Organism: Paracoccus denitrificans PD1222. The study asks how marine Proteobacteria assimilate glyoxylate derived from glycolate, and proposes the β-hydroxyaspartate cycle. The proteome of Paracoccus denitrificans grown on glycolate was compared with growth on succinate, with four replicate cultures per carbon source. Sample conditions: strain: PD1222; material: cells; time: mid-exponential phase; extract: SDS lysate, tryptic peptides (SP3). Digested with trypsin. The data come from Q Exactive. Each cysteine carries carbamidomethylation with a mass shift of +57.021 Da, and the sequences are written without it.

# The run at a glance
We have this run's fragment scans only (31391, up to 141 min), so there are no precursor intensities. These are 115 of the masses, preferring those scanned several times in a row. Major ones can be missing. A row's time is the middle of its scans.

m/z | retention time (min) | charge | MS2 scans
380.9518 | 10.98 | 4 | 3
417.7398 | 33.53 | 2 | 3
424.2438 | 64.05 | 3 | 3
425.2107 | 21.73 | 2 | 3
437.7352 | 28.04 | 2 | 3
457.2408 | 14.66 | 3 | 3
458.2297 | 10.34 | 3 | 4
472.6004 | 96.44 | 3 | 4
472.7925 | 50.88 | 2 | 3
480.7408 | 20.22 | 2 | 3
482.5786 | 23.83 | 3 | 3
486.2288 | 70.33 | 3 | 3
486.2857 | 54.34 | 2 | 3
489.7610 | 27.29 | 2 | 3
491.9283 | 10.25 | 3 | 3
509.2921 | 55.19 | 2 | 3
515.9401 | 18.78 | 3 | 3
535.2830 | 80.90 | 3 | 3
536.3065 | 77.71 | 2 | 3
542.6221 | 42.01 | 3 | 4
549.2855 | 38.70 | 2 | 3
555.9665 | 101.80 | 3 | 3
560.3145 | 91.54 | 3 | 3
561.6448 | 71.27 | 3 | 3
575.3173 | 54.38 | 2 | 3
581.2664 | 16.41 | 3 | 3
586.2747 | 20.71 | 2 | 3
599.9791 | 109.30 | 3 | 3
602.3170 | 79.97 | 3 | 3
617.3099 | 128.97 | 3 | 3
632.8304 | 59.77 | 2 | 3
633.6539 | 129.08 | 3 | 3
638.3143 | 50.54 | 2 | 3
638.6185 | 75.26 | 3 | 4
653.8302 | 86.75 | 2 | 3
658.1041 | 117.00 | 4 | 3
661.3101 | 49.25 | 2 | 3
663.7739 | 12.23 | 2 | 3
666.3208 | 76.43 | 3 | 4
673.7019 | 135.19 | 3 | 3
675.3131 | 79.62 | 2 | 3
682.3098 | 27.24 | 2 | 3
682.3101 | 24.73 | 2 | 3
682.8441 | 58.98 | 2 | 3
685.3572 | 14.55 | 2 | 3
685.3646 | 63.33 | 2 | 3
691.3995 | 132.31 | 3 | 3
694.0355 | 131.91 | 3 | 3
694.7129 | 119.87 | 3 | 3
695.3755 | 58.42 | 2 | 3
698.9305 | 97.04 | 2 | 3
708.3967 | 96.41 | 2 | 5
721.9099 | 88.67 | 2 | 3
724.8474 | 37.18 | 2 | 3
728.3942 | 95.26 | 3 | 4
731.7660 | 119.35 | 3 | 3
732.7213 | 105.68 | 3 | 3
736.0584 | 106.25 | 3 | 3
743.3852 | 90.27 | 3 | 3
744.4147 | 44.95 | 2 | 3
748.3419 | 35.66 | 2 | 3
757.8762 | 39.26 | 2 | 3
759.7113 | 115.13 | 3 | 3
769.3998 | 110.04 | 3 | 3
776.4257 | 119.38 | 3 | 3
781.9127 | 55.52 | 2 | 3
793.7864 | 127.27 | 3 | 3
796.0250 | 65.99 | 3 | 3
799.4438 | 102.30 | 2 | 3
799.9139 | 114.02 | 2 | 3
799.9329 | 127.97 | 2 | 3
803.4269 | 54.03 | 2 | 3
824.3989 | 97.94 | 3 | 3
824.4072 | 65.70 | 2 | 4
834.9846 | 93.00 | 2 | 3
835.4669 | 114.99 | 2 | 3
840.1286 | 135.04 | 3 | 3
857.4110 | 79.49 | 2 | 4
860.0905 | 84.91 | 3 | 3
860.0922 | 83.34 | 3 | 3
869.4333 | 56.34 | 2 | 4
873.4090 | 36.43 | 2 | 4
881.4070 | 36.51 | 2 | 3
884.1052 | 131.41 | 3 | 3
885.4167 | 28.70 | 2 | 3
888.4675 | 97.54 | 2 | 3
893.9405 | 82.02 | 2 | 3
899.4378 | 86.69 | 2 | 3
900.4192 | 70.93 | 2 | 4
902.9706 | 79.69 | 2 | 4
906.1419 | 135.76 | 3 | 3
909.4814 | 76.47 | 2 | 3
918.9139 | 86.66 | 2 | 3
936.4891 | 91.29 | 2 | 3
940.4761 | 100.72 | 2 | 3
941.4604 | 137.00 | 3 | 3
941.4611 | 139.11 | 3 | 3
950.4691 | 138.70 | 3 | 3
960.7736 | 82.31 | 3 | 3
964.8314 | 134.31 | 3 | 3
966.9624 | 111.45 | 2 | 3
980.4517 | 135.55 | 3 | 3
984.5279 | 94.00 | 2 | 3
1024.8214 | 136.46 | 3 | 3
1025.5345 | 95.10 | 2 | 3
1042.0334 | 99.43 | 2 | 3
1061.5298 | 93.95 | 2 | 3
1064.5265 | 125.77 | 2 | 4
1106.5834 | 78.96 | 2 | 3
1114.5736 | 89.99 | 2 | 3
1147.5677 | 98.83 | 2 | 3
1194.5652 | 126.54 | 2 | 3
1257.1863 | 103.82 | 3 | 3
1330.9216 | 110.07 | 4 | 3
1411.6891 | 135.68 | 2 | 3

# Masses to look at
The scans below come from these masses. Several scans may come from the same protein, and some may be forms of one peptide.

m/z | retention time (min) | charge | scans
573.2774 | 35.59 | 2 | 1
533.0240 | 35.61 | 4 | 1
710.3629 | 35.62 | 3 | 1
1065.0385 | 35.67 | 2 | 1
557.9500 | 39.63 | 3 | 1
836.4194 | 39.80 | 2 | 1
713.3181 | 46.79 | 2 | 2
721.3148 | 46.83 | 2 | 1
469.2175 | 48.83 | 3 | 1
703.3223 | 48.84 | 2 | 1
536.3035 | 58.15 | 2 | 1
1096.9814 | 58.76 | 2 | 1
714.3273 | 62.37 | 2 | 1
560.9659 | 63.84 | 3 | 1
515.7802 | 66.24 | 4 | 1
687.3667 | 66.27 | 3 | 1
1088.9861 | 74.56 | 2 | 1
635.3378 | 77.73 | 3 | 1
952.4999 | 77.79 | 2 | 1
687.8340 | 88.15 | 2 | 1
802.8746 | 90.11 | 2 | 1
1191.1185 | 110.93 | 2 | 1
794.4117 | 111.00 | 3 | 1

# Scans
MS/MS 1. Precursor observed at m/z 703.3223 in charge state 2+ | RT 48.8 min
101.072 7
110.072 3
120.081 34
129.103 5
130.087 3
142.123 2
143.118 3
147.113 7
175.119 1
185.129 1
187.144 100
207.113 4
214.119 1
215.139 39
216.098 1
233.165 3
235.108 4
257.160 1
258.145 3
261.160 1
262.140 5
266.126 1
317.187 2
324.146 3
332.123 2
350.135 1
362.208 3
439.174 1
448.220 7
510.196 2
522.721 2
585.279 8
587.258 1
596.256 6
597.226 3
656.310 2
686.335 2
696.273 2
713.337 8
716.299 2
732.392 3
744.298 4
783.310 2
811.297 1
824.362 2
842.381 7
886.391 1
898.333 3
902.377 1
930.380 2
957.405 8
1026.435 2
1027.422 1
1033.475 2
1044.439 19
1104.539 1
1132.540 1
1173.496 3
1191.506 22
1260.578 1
Ions assigned: a2+ (187.144), b2+ (215.139), imm F (120.081), y10+ (1191.506), y9+ (1044.439), y8+ (957.405), y4+ (585.279), y6+ (713.337), y1+ (147.113), y7+ (842.381), y3+ (448.220), y10++ (596.256), y1-H2O+ (129.103), y2+ (262.140), internal-FS-CO (207.113), internal-FS (235.108), imm H (110.072), y1-NH3+ (130.087), b3+ (362.208), y10-H2O+ (1173.496), internal-HW (324.146), internal-LF-CO (233.165), y9-H2O+ (1026.435), y9++ (522.721), y7-H2O+ (824.362), y5+ (656.310), internal-FSD-H2O (332.123), internal-FSD (350.135), internal-GAH (266.126), internal-HWD (439.174), y9-NH3+ (1027.422), internal-LF (261.160), y10-H2O++ (587.258)
Possible sequences:
- TLFSDEGAHWDK, 99%

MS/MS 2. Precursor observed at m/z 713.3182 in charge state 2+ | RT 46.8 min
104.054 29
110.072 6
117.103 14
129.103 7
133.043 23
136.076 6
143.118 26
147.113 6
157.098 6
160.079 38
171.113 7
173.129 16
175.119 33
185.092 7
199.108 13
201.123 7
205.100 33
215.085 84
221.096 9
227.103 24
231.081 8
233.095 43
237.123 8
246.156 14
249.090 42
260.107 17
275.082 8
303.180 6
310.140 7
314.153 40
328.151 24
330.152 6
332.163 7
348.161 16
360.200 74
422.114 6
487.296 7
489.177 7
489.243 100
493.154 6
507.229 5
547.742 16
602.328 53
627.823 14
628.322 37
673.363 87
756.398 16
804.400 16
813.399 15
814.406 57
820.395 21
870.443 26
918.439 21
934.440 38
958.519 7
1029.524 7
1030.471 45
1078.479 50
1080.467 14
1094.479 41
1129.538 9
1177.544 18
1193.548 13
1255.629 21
Ions assigned: y5+ (489.243), y7+ (673.363), b2-H2O+ (215.085), y4+ (360.200), y6+ (602.328), y10-CH4SO+ (1030.471), b2+ (233.095), y10+ (1094.479), b3-H2O+ (314.153), y9+ (934.440), a2+ (205.100), y1+ (175.119), imm M (104.054), y9-CH4SO+ (870.443), imm C(cam) (133.043), y8+ (820.395), internal-VC (260.107), internal-TV-CO (173.129), y10++ (547.742), y8-CH4SO+ (756.398), y2+ (246.156), y11+ (1193.548), y11-CH4SO+ (1129.538), internal-CN (275.082), internal-TV (201.123), b3+ (332.163), internal-CNM[Oxidation]A (493.154), internal-CNM[Oxidation] (422.114), y3+ (303.180)
Possible sequences:
- MTVCNM[Oxidation]AIEGGAR, 98%

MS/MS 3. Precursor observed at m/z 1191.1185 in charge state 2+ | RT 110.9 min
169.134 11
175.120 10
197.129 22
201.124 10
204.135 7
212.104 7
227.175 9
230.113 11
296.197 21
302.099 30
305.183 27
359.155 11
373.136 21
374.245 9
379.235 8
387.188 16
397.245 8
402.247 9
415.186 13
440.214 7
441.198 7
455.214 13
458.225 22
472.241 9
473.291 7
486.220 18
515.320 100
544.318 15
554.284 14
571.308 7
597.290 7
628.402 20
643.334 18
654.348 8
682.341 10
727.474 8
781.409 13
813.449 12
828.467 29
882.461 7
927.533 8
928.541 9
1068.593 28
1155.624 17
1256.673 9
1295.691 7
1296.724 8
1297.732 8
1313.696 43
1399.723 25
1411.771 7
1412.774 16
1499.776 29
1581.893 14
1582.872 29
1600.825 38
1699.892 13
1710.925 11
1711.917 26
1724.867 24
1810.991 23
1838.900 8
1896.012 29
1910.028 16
Ions assigned: y5+ (515.320), y13+ (1313.696), y15+ (1600.825), b3+ (302.099), y14+ (1499.776), y18+ (1896.012), y10+ (1068.593), y3+ (305.183), internal-PV (197.129), a5+ (458.225), internal-PVV (296.197), y6+ (628.402), b5+ (486.220), y11+ (1155.624), a4+ (387.188), internal-PEDVL (554.284), y16+ (1699.892), b4+ (415.186), b8+ (781.409), internal-PV-CO (169.134), b7+ (682.341), internal-VT (201.124), y12+ (1256.673), y7+ (727.474), internal-PVVT (397.245), a7+ (654.348), y2+ (204.135), b9+ (882.461), y13-H2O+ (1295.691), internal-PEDV (441.198)
Possible sequences:
- GEDIAPVVTWGTSPEDVLPITGK, 99%
Likely co-fragmented peptide: QTEIVVEGIDQQLVGQVAANIR (2+), giving y1+ (175.120), b2+ (230.113), b3+ (359.155), y3+ (402.247), b4+ (472.241), y5+ (544.318), b5+ (571.308), y8+ (828.467), y9+ (927.533), y13+ (1411.771), y16+ (1710.925)

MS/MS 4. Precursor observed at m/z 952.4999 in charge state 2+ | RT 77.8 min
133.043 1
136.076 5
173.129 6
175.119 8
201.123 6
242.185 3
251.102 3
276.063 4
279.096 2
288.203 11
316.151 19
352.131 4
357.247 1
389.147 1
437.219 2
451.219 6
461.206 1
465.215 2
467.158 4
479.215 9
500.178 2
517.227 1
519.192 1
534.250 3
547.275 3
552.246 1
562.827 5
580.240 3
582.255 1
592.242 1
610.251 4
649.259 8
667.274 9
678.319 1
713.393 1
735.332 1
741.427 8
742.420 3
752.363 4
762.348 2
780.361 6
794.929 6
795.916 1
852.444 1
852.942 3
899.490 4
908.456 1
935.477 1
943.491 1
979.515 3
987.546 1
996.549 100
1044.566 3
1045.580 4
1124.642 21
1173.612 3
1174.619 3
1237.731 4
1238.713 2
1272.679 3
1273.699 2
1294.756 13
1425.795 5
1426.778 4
Ions assigned: y9+ (996.549), y10+ (1124.642), b3+ (316.151), y12+ (1294.756), y2+ (288.203), b6+ (667.274), b4+ (479.215), b6-H2O+ (649.259), y1+ (175.119), y6+ (741.427), b7+ (780.361), y14++ (794.929), b2+ (201.123), a2+ (173.129), a4+ (451.219), y10++ (562.827), y13+ (1425.795), imm Y (136.076), a7+ (752.363), y11+ (1237.731), internal-DYMG (467.158), internal-YMG (352.131), b5+ (610.251), y8+ (899.490), y9-NH3+ (979.515), internal-LK (242.185), internal-DY-CO (251.102), y15++ M+1 (852.942), internal-DY (279.096), b7-H2O+ (762.348), internal-YMGL (465.215), b5-H2O+ (592.242), y15++ (852.444), b8+ (908.456), y13++ (713.393), parent-H2O++ (943.491), b4-H2O+ (461.206)
Possible sequences:
- SLDYMGLKPGTPLNEIR, 99%

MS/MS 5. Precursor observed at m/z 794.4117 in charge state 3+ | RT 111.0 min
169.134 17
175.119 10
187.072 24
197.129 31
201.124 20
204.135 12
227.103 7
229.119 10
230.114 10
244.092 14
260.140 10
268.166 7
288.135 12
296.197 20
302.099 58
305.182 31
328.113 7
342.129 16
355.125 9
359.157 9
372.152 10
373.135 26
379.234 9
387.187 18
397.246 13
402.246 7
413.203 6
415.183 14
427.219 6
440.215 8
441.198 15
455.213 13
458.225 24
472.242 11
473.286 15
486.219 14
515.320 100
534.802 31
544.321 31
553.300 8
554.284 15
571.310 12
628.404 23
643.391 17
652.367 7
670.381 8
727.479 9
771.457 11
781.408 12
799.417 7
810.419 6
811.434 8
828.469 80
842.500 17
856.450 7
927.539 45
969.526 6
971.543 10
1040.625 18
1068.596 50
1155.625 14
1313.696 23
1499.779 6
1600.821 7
The same neutral mass as scan 3, in a different charge state and at about the same time. The peaks in common include that scan's y5+, y6+, y7+, y10+, y11+, y13+, y14+ and y15+.
Ions assigned: y5+ (515.320), b3+ (302.099), y10+ (1068.596), y10++ (534.802), y3+ (305.182), internal-PV (197.129), b2+ (187.072), a5+ (458.225), y13+ (1313.696), y6+ (628.404), y4-NH3++ (201.124), internal-PVV (296.197), a4+ (387.187), internal-PV-CO (169.134), y8+ (842.500), internal-PED (342.129), internal-PEDVL (554.284), internal-PEDV (441.198), y11+ (1155.625), b4+ (415.183), b5+ (486.219), internal-PVVT (397.246), y2+ (204.135), b8+ (781.408), internal-TW (288.135), internal-TW-CO (260.140), internal-DI (229.119), y9+ (971.543), y7+ (727.479), internal-PE (227.103), internal-APV (268.166), y15+ (1600.821), y14+ (1499.779)
Possible sequences:
- GEDIAPVVTWGTSPEDVLPITGK, 99%
Likely co-fragmented peptide: QTEIVVEGIDQQLVGQVAANIR (3+), giving y1+ (175.119), b2+ (230.114), b3+ (359.157), y3+ (402.246), b4+ (472.242), y4+ (473.286), y5+ (544.321), b5+ (571.310), y6+ (643.391), b6+ (670.381), b7+ (799.417), y8+ (828.469), y9+ (927.539), b9+ (969.526), y10+ (1040.625)

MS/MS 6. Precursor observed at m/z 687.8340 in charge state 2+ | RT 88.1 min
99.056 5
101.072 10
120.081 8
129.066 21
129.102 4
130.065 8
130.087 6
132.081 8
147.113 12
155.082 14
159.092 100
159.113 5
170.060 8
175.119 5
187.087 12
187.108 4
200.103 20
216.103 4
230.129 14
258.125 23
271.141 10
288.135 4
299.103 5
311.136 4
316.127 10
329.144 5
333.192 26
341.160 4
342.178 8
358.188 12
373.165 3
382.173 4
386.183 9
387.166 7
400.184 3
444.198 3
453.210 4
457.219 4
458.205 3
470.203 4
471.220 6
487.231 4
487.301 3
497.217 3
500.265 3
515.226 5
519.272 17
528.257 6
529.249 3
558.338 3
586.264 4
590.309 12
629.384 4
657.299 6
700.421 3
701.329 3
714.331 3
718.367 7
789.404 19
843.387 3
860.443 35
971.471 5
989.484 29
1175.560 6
Ions assigned: imm W (159.092), y7+ (860.443), y8+ (989.484), y2+ (333.192), internal-AW (258.125), b2+ (129.066), b3+ (200.103), y6+ (789.404), y3+ (519.272), internal-AW-CO (230.129), y1+ (147.113), y4+ (590.309), a4+ (358.188), internal-AAQ (271.141), a2+ (101.072), internal-WE (316.127), b4+ (386.183), internal-AAQA (342.178), internal-AWE (387.166), y5+ (718.367), b7+ (657.299), y1-NH3+ (130.087), y9+ (1175.560), b5+ (515.226), y8-H2O+ (971.471), b6+ (586.264), internal-WE-CO (288.135), y1-H2O+ (129.102), a5+ (487.231), internal-AQAW (457.219), internal-EAAQ (400.184), internal-WW (373.165), b5-H2O+ (497.217), internal-AAWE (458.205)
Possible sequences:
- GAAWEAAQAWWK, 99%

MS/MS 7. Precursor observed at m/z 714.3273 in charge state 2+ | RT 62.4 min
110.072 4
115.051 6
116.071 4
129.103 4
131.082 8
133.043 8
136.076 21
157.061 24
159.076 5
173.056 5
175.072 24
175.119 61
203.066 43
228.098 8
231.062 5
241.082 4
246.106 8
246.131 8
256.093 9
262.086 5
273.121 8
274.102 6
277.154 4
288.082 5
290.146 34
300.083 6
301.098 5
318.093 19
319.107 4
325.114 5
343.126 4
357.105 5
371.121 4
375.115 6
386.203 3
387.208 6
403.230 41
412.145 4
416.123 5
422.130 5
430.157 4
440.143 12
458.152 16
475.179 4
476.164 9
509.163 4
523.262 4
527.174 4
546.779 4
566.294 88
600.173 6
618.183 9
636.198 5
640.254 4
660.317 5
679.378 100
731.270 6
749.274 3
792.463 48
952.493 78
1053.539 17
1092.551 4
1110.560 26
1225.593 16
Ions assigned: y5+ (679.378), y4+ (566.294), y7+ (952.493), y1+ (175.119), y6+ (792.463), b2+ (203.066), y3+ (403.230), y2+ (290.146), y9+ (1110.560), a2+ (175.072), imm Y (136.076), b3+ (318.093), y8+ (1053.539), b5-H2O+ (458.152), y10+ (1225.593), b5+ (476.164), b6-H2O+ (618.183), internal-DGT-H2O (256.093), internal-GT-CO (131.082), imm C(cam) (133.043), y2-NH3+ (273.121), b3-H2O+ (300.083), b4+ (375.115), internal-CIL (387.208), internal-DGT (274.102), b7-H2O+ (731.270), internal-DDG (288.082), b6+ (636.198), b4-H2O+ (357.105), internal-DG (173.056), internal-GT (159.076), internal-DD (231.062), internal-TC (262.086), internal-GTC-H2O (301.098), internal-GTC (319.107), internal-LY (277.154), y9-H2O+ (1092.551), y9-H2O++ (546.779), b7+ (749.274), y3-NH3+ (386.203)
Possible sequences:
- SDDGTCILYIDR, 99%

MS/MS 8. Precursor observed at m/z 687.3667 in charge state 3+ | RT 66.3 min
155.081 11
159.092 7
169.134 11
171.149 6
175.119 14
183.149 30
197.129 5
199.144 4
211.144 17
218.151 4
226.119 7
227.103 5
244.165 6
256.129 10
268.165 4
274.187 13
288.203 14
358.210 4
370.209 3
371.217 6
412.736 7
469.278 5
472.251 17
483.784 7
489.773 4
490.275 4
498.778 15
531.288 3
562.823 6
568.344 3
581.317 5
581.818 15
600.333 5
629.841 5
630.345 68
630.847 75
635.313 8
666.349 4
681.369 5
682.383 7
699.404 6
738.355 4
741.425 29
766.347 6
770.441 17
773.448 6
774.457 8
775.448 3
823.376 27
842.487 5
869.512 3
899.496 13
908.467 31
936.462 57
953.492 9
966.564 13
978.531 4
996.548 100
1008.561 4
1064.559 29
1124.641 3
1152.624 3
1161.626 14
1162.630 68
Relative to scan 4, this peptide measures about 156.09 Da heavier. The peaks in common include that scan's y1+, y2+, y6+, y8+, y9+, y10+ and y10++. Shifted by that mass: scan 4's b3+ to 472.251 (b4+ here), b4+ to 635.313 (b5+ here), b5+ to 766.347 (b6+ here), b6+ to 823.376 (b7+ here), b7+ to 936.462 (b8+ here).
Ions assigned: y9+ (996.548), b8+ (936.462), a8+ (908.467), internal-PL-CO (183.149), y6+ (741.425), b9+ (1064.559), b7+ (823.376), b4+ (472.251), internal-PL (211.144), y9++ (498.778), y1+ (175.119), y2+ (288.203), y8+ (899.496), internal-PG (155.081), internal-PGT (256.129), b5+ (635.313), y7-H2O++ (412.736), b6+ (766.347), y6++ (371.217), y10++ (562.823), parent-H2O+++ (681.369), y9-H2O+ (978.531), y9-H2O++ (489.773), y9-H2O++ M+1 (490.275), a6+ (738.355), y10+ (1124.641), y4+ (531.288)
Possible sequences:
- RSLDYMGLKPGTPLNEIR, 90%

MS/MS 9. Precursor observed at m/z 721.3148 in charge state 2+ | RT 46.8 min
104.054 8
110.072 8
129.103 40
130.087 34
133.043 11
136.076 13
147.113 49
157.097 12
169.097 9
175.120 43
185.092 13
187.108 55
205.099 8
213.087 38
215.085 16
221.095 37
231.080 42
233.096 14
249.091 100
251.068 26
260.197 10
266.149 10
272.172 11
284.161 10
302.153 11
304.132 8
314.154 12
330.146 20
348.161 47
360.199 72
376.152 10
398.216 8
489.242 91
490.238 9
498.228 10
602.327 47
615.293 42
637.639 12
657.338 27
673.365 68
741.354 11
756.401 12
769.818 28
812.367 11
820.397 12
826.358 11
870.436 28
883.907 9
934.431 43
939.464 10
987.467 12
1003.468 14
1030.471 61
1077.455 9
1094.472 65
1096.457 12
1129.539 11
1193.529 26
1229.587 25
Relative to scan 2, the neutral mass is about 15.99 Da heavier. The peaks in common include scan 2's y4+, y5+, y6+, y7+, y8+, y9+, y10+ and y11+. Shifted by that mass: that scan's b2+ to 249.091, b3+ to 348.161.
Ions assigned: b2+ (249.091), y5+ (489.242), y4+ (360.199), y7+ (673.365), y10+ (1094.472), y10-CH4SO+ (1030.471), y6+ (602.327), b3+ (348.161), y1+ (175.120), y9+ (934.431), b2-H2O+ (231.080), a2+ (221.095), y11+ (1193.529), b3-H2O+ (330.146), b2-CH4SO+ (185.092), y8-CH4SO+ (756.401), y8+ (820.397), imm C(cam) (133.043), y11-CH4SO+ (1129.539), b3-CH4SO+ (284.161), y10-NH3+ (1077.455), imm M (104.054)
Possible sequences:
- M[Oxidation]TVCNM[Oxidation]AIEGGAR, 99%

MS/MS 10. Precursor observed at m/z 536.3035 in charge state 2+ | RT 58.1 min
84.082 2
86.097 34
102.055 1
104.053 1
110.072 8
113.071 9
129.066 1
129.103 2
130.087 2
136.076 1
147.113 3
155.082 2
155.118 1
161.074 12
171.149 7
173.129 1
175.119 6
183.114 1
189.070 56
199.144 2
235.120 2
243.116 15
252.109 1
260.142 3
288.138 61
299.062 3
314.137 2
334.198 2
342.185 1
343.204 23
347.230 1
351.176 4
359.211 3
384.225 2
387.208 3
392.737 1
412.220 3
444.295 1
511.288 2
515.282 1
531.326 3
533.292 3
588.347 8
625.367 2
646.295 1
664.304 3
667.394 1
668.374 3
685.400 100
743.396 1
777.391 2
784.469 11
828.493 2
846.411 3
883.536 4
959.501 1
Ions assigned: y7+ (685.400), b3+ (288.138), b2+ (189.070), imm L/I (86.097), y7++ (343.204), a2+ (161.074), y8+ (784.469), y6+ (588.347), internal-VV-CO (171.149), y1+ (175.119), y9+ (883.536), a4+ (359.211), y7-NH3+ (668.374), b4+ (387.208), internal-PGSGL (412.220), a3+ (260.142), y5+ (531.326), internal-PG (155.082), y8-NH3++ (384.225), internal-PGSGLV (511.288), y7-H2O++ (334.198), internal-VV (199.144), y8++ (392.737), y7-H2O+ (667.394), imm M (104.053), y4+ (444.295)
Possible sequences:
- GMVVPGSGLVR, 99%

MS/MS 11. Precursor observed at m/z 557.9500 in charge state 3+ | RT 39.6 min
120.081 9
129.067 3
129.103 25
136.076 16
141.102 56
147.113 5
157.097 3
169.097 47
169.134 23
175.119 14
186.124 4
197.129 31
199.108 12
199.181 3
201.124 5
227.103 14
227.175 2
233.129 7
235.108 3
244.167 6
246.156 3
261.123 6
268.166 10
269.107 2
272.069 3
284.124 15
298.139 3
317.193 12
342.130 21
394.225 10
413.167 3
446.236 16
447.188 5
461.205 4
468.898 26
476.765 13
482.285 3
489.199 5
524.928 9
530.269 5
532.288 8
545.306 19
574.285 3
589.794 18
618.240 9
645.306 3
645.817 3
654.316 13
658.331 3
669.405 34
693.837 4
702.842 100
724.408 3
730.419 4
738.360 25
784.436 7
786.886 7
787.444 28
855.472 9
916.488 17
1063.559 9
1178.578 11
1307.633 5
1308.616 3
Ions assigned: y13++ (702.842), internal-PA-CO (141.102), internal-PA (169.097), b2+ (197.129), y8+ (787.444), y13+++ (468.898), y14++ (738.360), a2+ (169.134), internal-PED (342.130), y5+ (545.306), y11++ (589.794), y9+ (916.488), y4+ (446.236), y1+ (175.119), internal-PE (227.103), y12++ (654.316), internal-PE-CO (199.108), y3+ (317.193), y11+ (1178.578), b3+ (268.166), y8++ (394.225), y10+ (1063.559), imm F (120.081), internal-PEDFE (618.240), y15+++ (524.928), y15++ (786.886), y12+ (1307.633), internal-PEDF (489.199), y7+ (730.419), y13-H2O++ (693.837), internal-GK (186.124), y2+ (246.156), internal-APED (413.167), internal-APE (298.139), y12-H2O++ (645.306)
Possible sequences:
- VPAPEDFEGGKVEAAR, 99%
Likely co-fragmented peptide: YPADPAVLNR (2+), giving b2+ (261.123), b4+ (447.188), y6+ (669.405), y7+ (784.436), y8+ (855.472)

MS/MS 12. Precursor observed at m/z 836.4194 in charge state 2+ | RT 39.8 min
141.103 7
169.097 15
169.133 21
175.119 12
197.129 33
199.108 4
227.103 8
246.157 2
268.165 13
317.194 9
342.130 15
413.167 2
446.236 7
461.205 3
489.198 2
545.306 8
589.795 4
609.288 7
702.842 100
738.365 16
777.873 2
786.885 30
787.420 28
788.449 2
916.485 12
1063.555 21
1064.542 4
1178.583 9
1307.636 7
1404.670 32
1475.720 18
The same neutral mass as scan 11, in a different charge state and at about the same time. Recurring here: scan 11's y9+, y10+, y11+, y11++, y12+, y13++, y14++ and y15++.
Ions assigned: y13++ (702.842), b2+ (197.129), y13+ (1404.670), y15++ (786.885), a2+ (169.133), y10+ (1063.555), y14+ (1475.720), y14++ (738.365), internal-PED (342.130), internal-PA (169.097), b3+ (268.165), y1+ (175.119), y9+ (916.485), y3+ (317.194), y11+ (1178.583), internal-PE (227.103), y5+ (545.306), y12+ (1307.636), internal-PA-CO (141.103), y4+ (446.236), b6+ (609.288), internal-PE-CO (199.108), y11++ (589.795), y2+ (246.157), internal-PEDF (489.198), internal-APED (413.167)
Possible sequences:
- VPAPEDFEGGKVEAAR, 99%

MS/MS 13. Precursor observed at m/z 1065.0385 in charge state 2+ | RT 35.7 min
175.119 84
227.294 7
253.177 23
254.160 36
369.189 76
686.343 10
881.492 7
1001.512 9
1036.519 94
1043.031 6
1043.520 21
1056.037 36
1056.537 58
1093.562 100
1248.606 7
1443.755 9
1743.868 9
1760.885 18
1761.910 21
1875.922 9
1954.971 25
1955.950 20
Ions assigned: b10+ (1093.562), y9+ (1036.519), y1+ (175.119), b3+ (369.189), parent-NH3++ (1056.537), parent-H2O++ (1056.037), b2+ (254.160), b18+ (1954.971), y18-NH3+ (1955.950), y16+ (1760.885), y6+ (686.343), y17+ (1875.922), y16-NH3+ (1743.868), b13+ (1443.755), y11+ (1248.606), b8+ (881.492)
Possible sequences:
- RPDQTIAVPDHNVPTTPDR, 90%

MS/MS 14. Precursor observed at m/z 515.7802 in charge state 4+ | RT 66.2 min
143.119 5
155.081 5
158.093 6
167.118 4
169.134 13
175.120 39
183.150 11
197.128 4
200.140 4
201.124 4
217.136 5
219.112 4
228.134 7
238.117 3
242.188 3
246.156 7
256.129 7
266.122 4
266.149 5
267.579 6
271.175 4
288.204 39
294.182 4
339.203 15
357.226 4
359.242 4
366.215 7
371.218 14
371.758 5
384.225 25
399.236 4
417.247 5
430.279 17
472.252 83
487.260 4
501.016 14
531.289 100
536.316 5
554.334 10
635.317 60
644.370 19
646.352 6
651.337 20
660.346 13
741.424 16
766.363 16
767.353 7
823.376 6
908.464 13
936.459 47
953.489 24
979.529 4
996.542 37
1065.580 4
The same neutral mass as scan 8, in a different charge state and at about the same time. The peaks in common include that scan's b7+, b8+, y1+, y2+, y4+, y6+, y6++ and y9+.
Ions assigned: y4+ (531.289), b4+ (472.252), b5+ (635.317), b8+ (936.459), y2+ (288.204), y1+ (175.120), y9+ (996.542), internal-KPGT (384.225), b12-H2O++ (651.337), y5+ (644.370), y6+ (741.424), b6+ (766.363), y6++ (371.218), a8+ (908.464), b12++ (660.346), internal-LN (228.134), internal-PGT (256.129), b7+ (823.376), y1-NH3+ (158.093), y3+ (417.247), y4++ (266.149), internal-PG (155.081), y9-NH3+ (979.529), y2-NH3+ (271.175), b3+ (357.226), y3-H2O+ (399.236), internal-SL (201.124), internal-LN-CO (200.140), internal-LK (242.188), internal-PGT-H2O (238.117)
Possible sequences:
- RSLDYMGLKPGTPLNEIR, 99%

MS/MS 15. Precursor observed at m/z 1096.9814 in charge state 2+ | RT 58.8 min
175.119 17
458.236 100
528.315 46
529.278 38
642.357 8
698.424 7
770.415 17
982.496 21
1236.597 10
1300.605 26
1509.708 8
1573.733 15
Ions assigned: y4+ (458.236), y5+ (529.278), y12+ (1300.605), y9+ (982.496), y1+ (175.119), y7+ (770.415), y12-CH4SO+ (1236.597), y6+ (642.357), y14-CH4SO+ (1509.708)
Possible sequences:
- LAGCSMCLGM[Oxidation]NPDQLAPGER, 90%

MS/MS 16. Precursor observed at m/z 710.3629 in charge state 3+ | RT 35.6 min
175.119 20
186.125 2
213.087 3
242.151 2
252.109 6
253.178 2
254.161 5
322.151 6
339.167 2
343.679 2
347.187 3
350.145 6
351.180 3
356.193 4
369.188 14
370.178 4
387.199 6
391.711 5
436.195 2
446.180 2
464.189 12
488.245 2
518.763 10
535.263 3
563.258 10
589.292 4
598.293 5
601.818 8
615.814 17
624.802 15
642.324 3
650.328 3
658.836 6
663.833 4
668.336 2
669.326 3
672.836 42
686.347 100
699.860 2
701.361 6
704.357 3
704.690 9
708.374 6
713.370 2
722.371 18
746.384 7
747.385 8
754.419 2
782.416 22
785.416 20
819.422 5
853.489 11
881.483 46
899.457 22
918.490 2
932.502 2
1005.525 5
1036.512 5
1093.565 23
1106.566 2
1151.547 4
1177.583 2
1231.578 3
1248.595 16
The same neutral mass as scan 13, at another charge and at about the same time. The peaks in common include scan 13's b2+, b3+, b8+, b10+, y1+, y6+, y9+ and y11+.
Ions assigned: y6+ (686.347), b8+ (881.483), b12++ (672.836), b10+ (1093.565), y8+ (899.457), b7+ (782.416), y1+ (175.119), y7+ (785.416), b13++ (722.371), b11++ (615.814), y11+ (1248.595), y11++ (624.802), b3+ (369.188), internal-PDHN (464.189), a8+ (853.489), y9++ (518.763), internal-PDHNV (563.258), parent-NH3+++ (704.690), internal-PDH (350.145), internal-HN (252.109), y3+ (387.199), b2+ (254.161), y9+ (1036.512), b7++ (391.711), b5+ (598.293), b12-H2O++ (663.833), b6++ (356.193), y5+ (589.292), y10+ (1151.547), parent-H2O+++ (704.357), internal-PD (213.087), b3-H2O+ (351.180), y6-NH3+ (669.326), y11-NH3+ (1231.578), b6-H2O++ (347.187), y6++ (343.679), y6-H2O+ (668.336), y4+ (488.245), b13-H2O++ (713.370), a7+ (754.419)
Possible sequences:
- RPDQTIAVPDHNVPTTPDR, 99%

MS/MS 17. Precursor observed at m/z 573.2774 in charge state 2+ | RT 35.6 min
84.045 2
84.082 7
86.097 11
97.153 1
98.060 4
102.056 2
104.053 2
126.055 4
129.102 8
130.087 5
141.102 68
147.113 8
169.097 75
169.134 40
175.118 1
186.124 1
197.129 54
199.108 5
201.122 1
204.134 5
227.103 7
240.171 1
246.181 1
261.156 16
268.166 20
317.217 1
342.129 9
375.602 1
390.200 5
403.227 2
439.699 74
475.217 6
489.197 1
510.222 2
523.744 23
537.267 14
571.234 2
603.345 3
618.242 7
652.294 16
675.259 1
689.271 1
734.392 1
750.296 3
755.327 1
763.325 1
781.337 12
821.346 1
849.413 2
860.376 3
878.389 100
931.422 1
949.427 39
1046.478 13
Against scan 12, the neutral mass is about 526.28 Da lighter. The peaks in common include that scan's b2+ and b3+. Moved by the same mass: that scan's y9+ to 390.200 (y4+ here), y10+ to 537.267 (y5+ here), y11+ to 652.294 (y6+ here), y12+ to 781.337 (y7+ here), y13+ to 878.389 (y8+ here).
Ions assigned: y8+ (878.389), internal-PA (169.097), y8++ (439.699), internal-PA-CO (141.102), b2+ (197.129), a2+ (169.134), y9+ (949.427), y10++ (523.744), b3+ (268.166), y3+ (261.156), y6+ (652.294), y5+ (537.267), y10+ (1046.478), y7+ (781.337), internal-PED (342.129), y1-H2O+ (129.102), y1+ (147.113), internal-PE (227.103), imm K-NH3 (84.082), internal-PEDFE (618.242), y9++ (475.217), y4+ (390.200), internal-PE-CO (199.108), y1-NH3+ (130.087), y2+ (204.134), y8-H2O+ (860.376), internal-PAPED (510.222), imm E (102.056), imm E-H2O (84.045), y9-H2O+ (931.422), internal-PEDF (489.197), y7-H2O+ (763.325), internal-PEDFEG (675.259), a3+ (240.171), y2-H2O+ (186.124)
Possible sequences:
- VPAPEDFEGGK, 99%

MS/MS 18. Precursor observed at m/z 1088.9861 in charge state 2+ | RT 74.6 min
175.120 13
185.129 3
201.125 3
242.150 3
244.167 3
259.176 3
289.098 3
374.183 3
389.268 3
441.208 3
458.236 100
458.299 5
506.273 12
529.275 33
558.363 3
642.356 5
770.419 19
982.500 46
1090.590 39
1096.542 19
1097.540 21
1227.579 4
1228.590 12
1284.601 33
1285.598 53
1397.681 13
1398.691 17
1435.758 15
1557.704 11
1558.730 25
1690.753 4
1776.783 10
Relative to scan 15, the neutral mass is about 15.99 Da lighter. Recurring here: that scan's y1+, y4+, y5+, y6+, y7+ and y9+. Shifted by that mass: scan 15's y12+ to 1284.601.
Ions assigned: y4+ (458.236), y9+ (982.500), y5+ (529.275), y12+ (1284.601), y10+ M+1 (1097.540), y10+ (1096.542), y7+ (770.419), y13+ M+1 (1398.691), y13+ (1397.681), y1+ (175.120), y14+ (1557.704), y6+ (642.356), y11+ (1227.579), internal-AGC (289.098), y4-NH3+ (441.208), b3+ (242.150), b2+ (185.129)
Possible sequences:
- LAGCSMCLGMNPDQLAPGER, 99%

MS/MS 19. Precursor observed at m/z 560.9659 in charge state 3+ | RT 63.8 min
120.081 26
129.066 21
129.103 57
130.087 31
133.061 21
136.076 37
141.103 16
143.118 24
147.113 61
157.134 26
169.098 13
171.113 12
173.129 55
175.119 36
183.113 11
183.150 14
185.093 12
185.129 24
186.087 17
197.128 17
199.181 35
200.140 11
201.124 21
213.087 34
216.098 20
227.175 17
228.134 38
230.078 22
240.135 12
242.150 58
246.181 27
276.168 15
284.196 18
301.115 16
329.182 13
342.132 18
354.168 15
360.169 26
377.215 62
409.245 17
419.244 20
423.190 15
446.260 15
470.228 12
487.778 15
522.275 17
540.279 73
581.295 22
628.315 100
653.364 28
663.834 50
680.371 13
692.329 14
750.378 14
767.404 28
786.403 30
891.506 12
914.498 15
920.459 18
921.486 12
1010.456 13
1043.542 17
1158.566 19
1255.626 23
Ions assigned: y10++ (628.315), y1+ (147.113), b3+ (242.150), y1-H2O+ (129.103), y11++ (663.834), imm Y (136.076), y1-NH3+ (130.087), y6+ (786.403), y2+ (246.181), imm F (120.081), y10+ (1255.626), b2+ (129.066), y9+ (1158.566), internal-GLI (284.196), internal-PDE (342.132), y3+ (409.245), y8++ (522.275), y8+ (1043.542), y7+ (914.498), internal-PDEK (470.228)
Possible sequences:
- AGLIAPDEKTFEYVK, 99%

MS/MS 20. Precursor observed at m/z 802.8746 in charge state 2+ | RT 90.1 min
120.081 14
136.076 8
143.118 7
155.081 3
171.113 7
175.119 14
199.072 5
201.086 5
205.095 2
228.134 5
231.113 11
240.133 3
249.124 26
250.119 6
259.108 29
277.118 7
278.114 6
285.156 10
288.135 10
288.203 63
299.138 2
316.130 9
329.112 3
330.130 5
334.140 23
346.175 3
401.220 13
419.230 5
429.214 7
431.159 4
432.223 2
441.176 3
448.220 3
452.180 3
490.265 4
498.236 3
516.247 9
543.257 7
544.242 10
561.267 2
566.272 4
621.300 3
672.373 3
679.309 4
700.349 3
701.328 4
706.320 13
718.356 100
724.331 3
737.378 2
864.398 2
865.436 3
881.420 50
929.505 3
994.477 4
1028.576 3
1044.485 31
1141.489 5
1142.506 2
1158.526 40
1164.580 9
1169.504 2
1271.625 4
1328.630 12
Ions assigned: y6+ (718.356), y2+ (288.203), y7+ (881.420), y9+ (1158.526), y8+ (1044.485), b2-H2O+ (259.108), a2+ (249.124), b3+ (334.140), imm F (120.081), y1+ (175.119), b6-H2O+ (706.320), y11+ (1328.630), internal-GLN (285.156), b5-NH3+ (544.242), b3-H2O+ (316.130), imm Y (136.076), internal-GL-CO (143.118), b2+ (277.118), internal-GL (171.113), b4-H2O+ (429.214), b5-H2O+ (543.257), internal-NY-CO (250.119), internal-NY (278.114), internal-LN (228.134), y9-NH3+ (1141.489), internal-PMSD (431.159), y6-NH3+ (701.328), y4+ (490.265), y6-H2O+ (700.349), y5+ (621.300), internal-GLNY (448.220), b6+ (724.331), internal-NYY (441.176), internal-FGLN (432.223), internal-FG (205.095), y7-NH3+ (864.398), b5+ (561.267)
Possible sequences:
- EFGLNYYPMSDIR, 99%

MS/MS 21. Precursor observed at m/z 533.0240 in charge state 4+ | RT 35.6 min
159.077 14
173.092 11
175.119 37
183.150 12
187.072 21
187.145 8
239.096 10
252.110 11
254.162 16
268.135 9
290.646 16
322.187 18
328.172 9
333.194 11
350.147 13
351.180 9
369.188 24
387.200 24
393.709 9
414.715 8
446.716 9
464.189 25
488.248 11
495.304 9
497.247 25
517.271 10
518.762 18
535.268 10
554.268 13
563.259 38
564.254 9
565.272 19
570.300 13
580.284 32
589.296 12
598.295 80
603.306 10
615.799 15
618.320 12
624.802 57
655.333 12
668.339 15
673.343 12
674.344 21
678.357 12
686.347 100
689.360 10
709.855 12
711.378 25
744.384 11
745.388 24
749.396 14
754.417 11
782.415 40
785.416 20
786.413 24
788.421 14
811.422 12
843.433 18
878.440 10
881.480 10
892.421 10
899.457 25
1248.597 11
The same neutral mass as scan 16, at another charge and at about the same time. Recurring here: that scan's y4+, y5+, y6+, y7+, y8+, y9++, y11+ and y11++.
Ions assigned: y6+ (686.347), b5+ (598.295), y11++ (624.802), b7+ (782.415), internal-PDHNV (563.259), y1+ (175.119), b5-H2O+ (580.284), internal-PDHN (464.189), y8+ (899.457), b6+ (711.378), b4+ (497.247), y3+ (387.200), b3+ (369.188), y7+ (785.416), y9++ (518.762), b5-H2O++ (290.646), b2+ (254.162), y11-H2O++ (615.799), y6-H2O+ (668.339), a5+ (570.300), internal-PDH (350.147), y5+ (589.296), y13++ (709.855), a7+ (754.417), internal-HN (252.110), y11+ (1248.597), y4+ (488.248), b8+ (881.480), b3-H2O+ (351.180)
Possible sequences:
- RPDQTIAVPDHNVPTTPDR, 99%
Likely co-fragmented peptide: GEEAIQDFR (2+), giving b2+ (187.072), y2+ (322.187), y4+ (565.272), y5+ (678.357), y6+ (749.396), y7+ (878.440)

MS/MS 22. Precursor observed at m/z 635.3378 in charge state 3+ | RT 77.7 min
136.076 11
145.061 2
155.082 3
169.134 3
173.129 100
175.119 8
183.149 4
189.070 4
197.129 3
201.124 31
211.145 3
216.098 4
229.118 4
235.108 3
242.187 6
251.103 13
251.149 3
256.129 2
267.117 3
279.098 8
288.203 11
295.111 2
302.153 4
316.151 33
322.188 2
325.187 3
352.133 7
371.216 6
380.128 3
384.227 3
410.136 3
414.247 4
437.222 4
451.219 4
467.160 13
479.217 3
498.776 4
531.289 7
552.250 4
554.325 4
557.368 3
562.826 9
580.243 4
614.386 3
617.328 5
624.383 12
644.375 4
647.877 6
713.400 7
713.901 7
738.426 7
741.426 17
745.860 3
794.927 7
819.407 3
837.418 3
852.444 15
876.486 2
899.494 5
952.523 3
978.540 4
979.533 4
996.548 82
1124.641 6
The same neutral mass as scan 4, in a different charge state and at about the same time. Shared peaks include that scan's y6+, y8+, y9+, y10+, y10++, y13++, y14++ and y15++.
Ions assigned: a2+ (173.129), y9+ (996.548), b3+ (316.151), b2+ (201.124), y6+ (741.426), y15++ (852.444), internal-DYMG (467.160), internal-DY-CO (251.103), imm Y (136.076), y2+ (288.203), y10++ (562.826), internal-DY (279.098), y1+ (175.119), y13++ M+1 (713.901), y4+ (531.289), y13++ (713.400), internal-YMG (352.133), y14++ (794.927), internal-LK (242.187), y10+ (1124.641), y6++ (371.216), y12++ (647.877), y8+ (899.494), y5+ (644.375), internal-MGL (302.153), internal-PL-CO (183.149), a4+ (451.219), y9-H2O+ (978.540), internal-LD (229.118), y9++ (498.776), internal-MG (189.070), internal-DYM (410.136), internal-PG (155.082), internal-PL (211.145), internal-KPGT (384.227), internal-PLN (325.187), b4+ (479.217), internal-YM-CO (267.117), internal-YM (295.111), internal-PGT (256.129)
Possible sequences:
- SLDYMGLKPGTPLNEIR, 99%

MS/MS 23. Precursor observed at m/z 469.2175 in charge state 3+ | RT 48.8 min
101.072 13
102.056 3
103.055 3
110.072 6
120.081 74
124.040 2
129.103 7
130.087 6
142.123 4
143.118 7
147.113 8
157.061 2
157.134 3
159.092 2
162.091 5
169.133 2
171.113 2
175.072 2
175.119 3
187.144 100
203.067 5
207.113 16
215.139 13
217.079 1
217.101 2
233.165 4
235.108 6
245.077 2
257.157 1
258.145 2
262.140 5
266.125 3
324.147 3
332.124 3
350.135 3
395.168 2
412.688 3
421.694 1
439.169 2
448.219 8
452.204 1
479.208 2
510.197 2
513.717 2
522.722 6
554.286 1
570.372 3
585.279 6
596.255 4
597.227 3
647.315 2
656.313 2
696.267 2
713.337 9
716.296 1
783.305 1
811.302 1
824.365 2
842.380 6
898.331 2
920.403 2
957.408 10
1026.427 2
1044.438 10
The same neutral mass as scan 1, in a different charge state and at about the same time. Shared peaks include that scan's y4+, y5+, y6+, y7+, y8+, y9+, y9++ and y10++.
Ions assigned: a2+ (187.144), imm F (120.081), internal-FS-CO (207.113), b2+ (215.139), y9+ (1044.438), y8+ (957.408), y6+ (713.337), y1+ (147.113), y3+ (448.219), y1-H2O+ (129.103), imm H (110.072), internal-FS (235.108), y1-NH3+ (130.087), y9++ (522.722), y7+ (842.380), y4+ (585.279), y2+ (262.140), internal-SD (203.067), y10++ (596.255), y7-H2O++ (412.688), internal-FSD-H2O (332.124), imm E (102.056), internal-FSD (350.135), internal-GAH (266.125), internal-HW (324.147), y7-H2O+ (824.365), internal-SD-CO (175.072), y8++ (479.208), imm W (159.092), internal-DE (245.077), y5+ (656.313), y9-H2O+ (1026.427), internal-EGAH (395.168), y9-H2O++ (513.717), internal-GAHW (452.204), y7++ (421.694)
Possible sequences:
- TLFSDEGAHWDK, 99%

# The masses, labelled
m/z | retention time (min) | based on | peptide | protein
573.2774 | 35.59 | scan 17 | VPAPEDFEGGK | leuC
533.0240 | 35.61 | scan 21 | RPDQTIAVPDHNVPTTPDR | leuC
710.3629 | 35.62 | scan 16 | RPDQTIAVPDHNVPTTPDR | leuC
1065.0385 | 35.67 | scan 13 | RPDQTIAVPDHNVPTTPDR | leuC
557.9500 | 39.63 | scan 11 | VPAPEDFEGGKVEAAR | leuC
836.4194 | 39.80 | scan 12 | VPAPEDFEGGKVEAAR | leuC
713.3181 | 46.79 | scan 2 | MTVCNM[Oxidation]AIEGGAR | leuC
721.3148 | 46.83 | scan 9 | M[Oxidation]TVCNM[Oxidation]AIEGGAR | leuC
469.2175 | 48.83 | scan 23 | TLFSDEGAHWDK | leuC
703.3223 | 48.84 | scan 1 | TLFSDEGAHWDK | leuC
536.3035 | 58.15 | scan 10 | GMVVPGSGLVR | leuC
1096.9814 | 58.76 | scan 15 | LAGCSMCLGM[Oxidation]NPDQLAPGER | leuC
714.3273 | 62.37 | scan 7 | SDDGTCILYIDR | leuC
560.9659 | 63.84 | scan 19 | AGLIAPDEKTFEYVK | leuC
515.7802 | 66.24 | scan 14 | RSLDYMGLKPGTPLNEIR | leuC
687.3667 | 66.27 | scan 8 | RSLDYMGLKPGTPLNEIR | leuC
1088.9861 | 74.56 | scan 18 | LAGCSMCLGMNPDQLAPGER | leuC
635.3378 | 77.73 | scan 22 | SLDYMGLKPGTPLNEIR | leuC
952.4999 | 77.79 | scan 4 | SLDYMGLKPGTPLNEIR | leuC
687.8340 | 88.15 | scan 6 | GAAWEAAQAWWK | leuC
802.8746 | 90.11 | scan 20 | EFGLNYYPMSDIR | leuC
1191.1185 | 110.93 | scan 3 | GEDIAPVVTWGTSPEDVLPITGK | leuC
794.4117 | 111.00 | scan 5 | GEDIAPVVTWGTSPEDVLPITGK | leuC

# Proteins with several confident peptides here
- Scans 1, 2, 3, 4, 5, 6, 7, 8, 9, 10, 11, 12, 13, 14, 15, 16, 17, 18, 19, 20, 21, 22 and 23: 14 peptides of 3-isopropylmalate dehydratase large subunit (leuC, A1B513). These scans cover residues 26-37, 61-79, 101-113, 226-253, 261-284, 290-346, 381-391 and 412-431 of its 478 residues.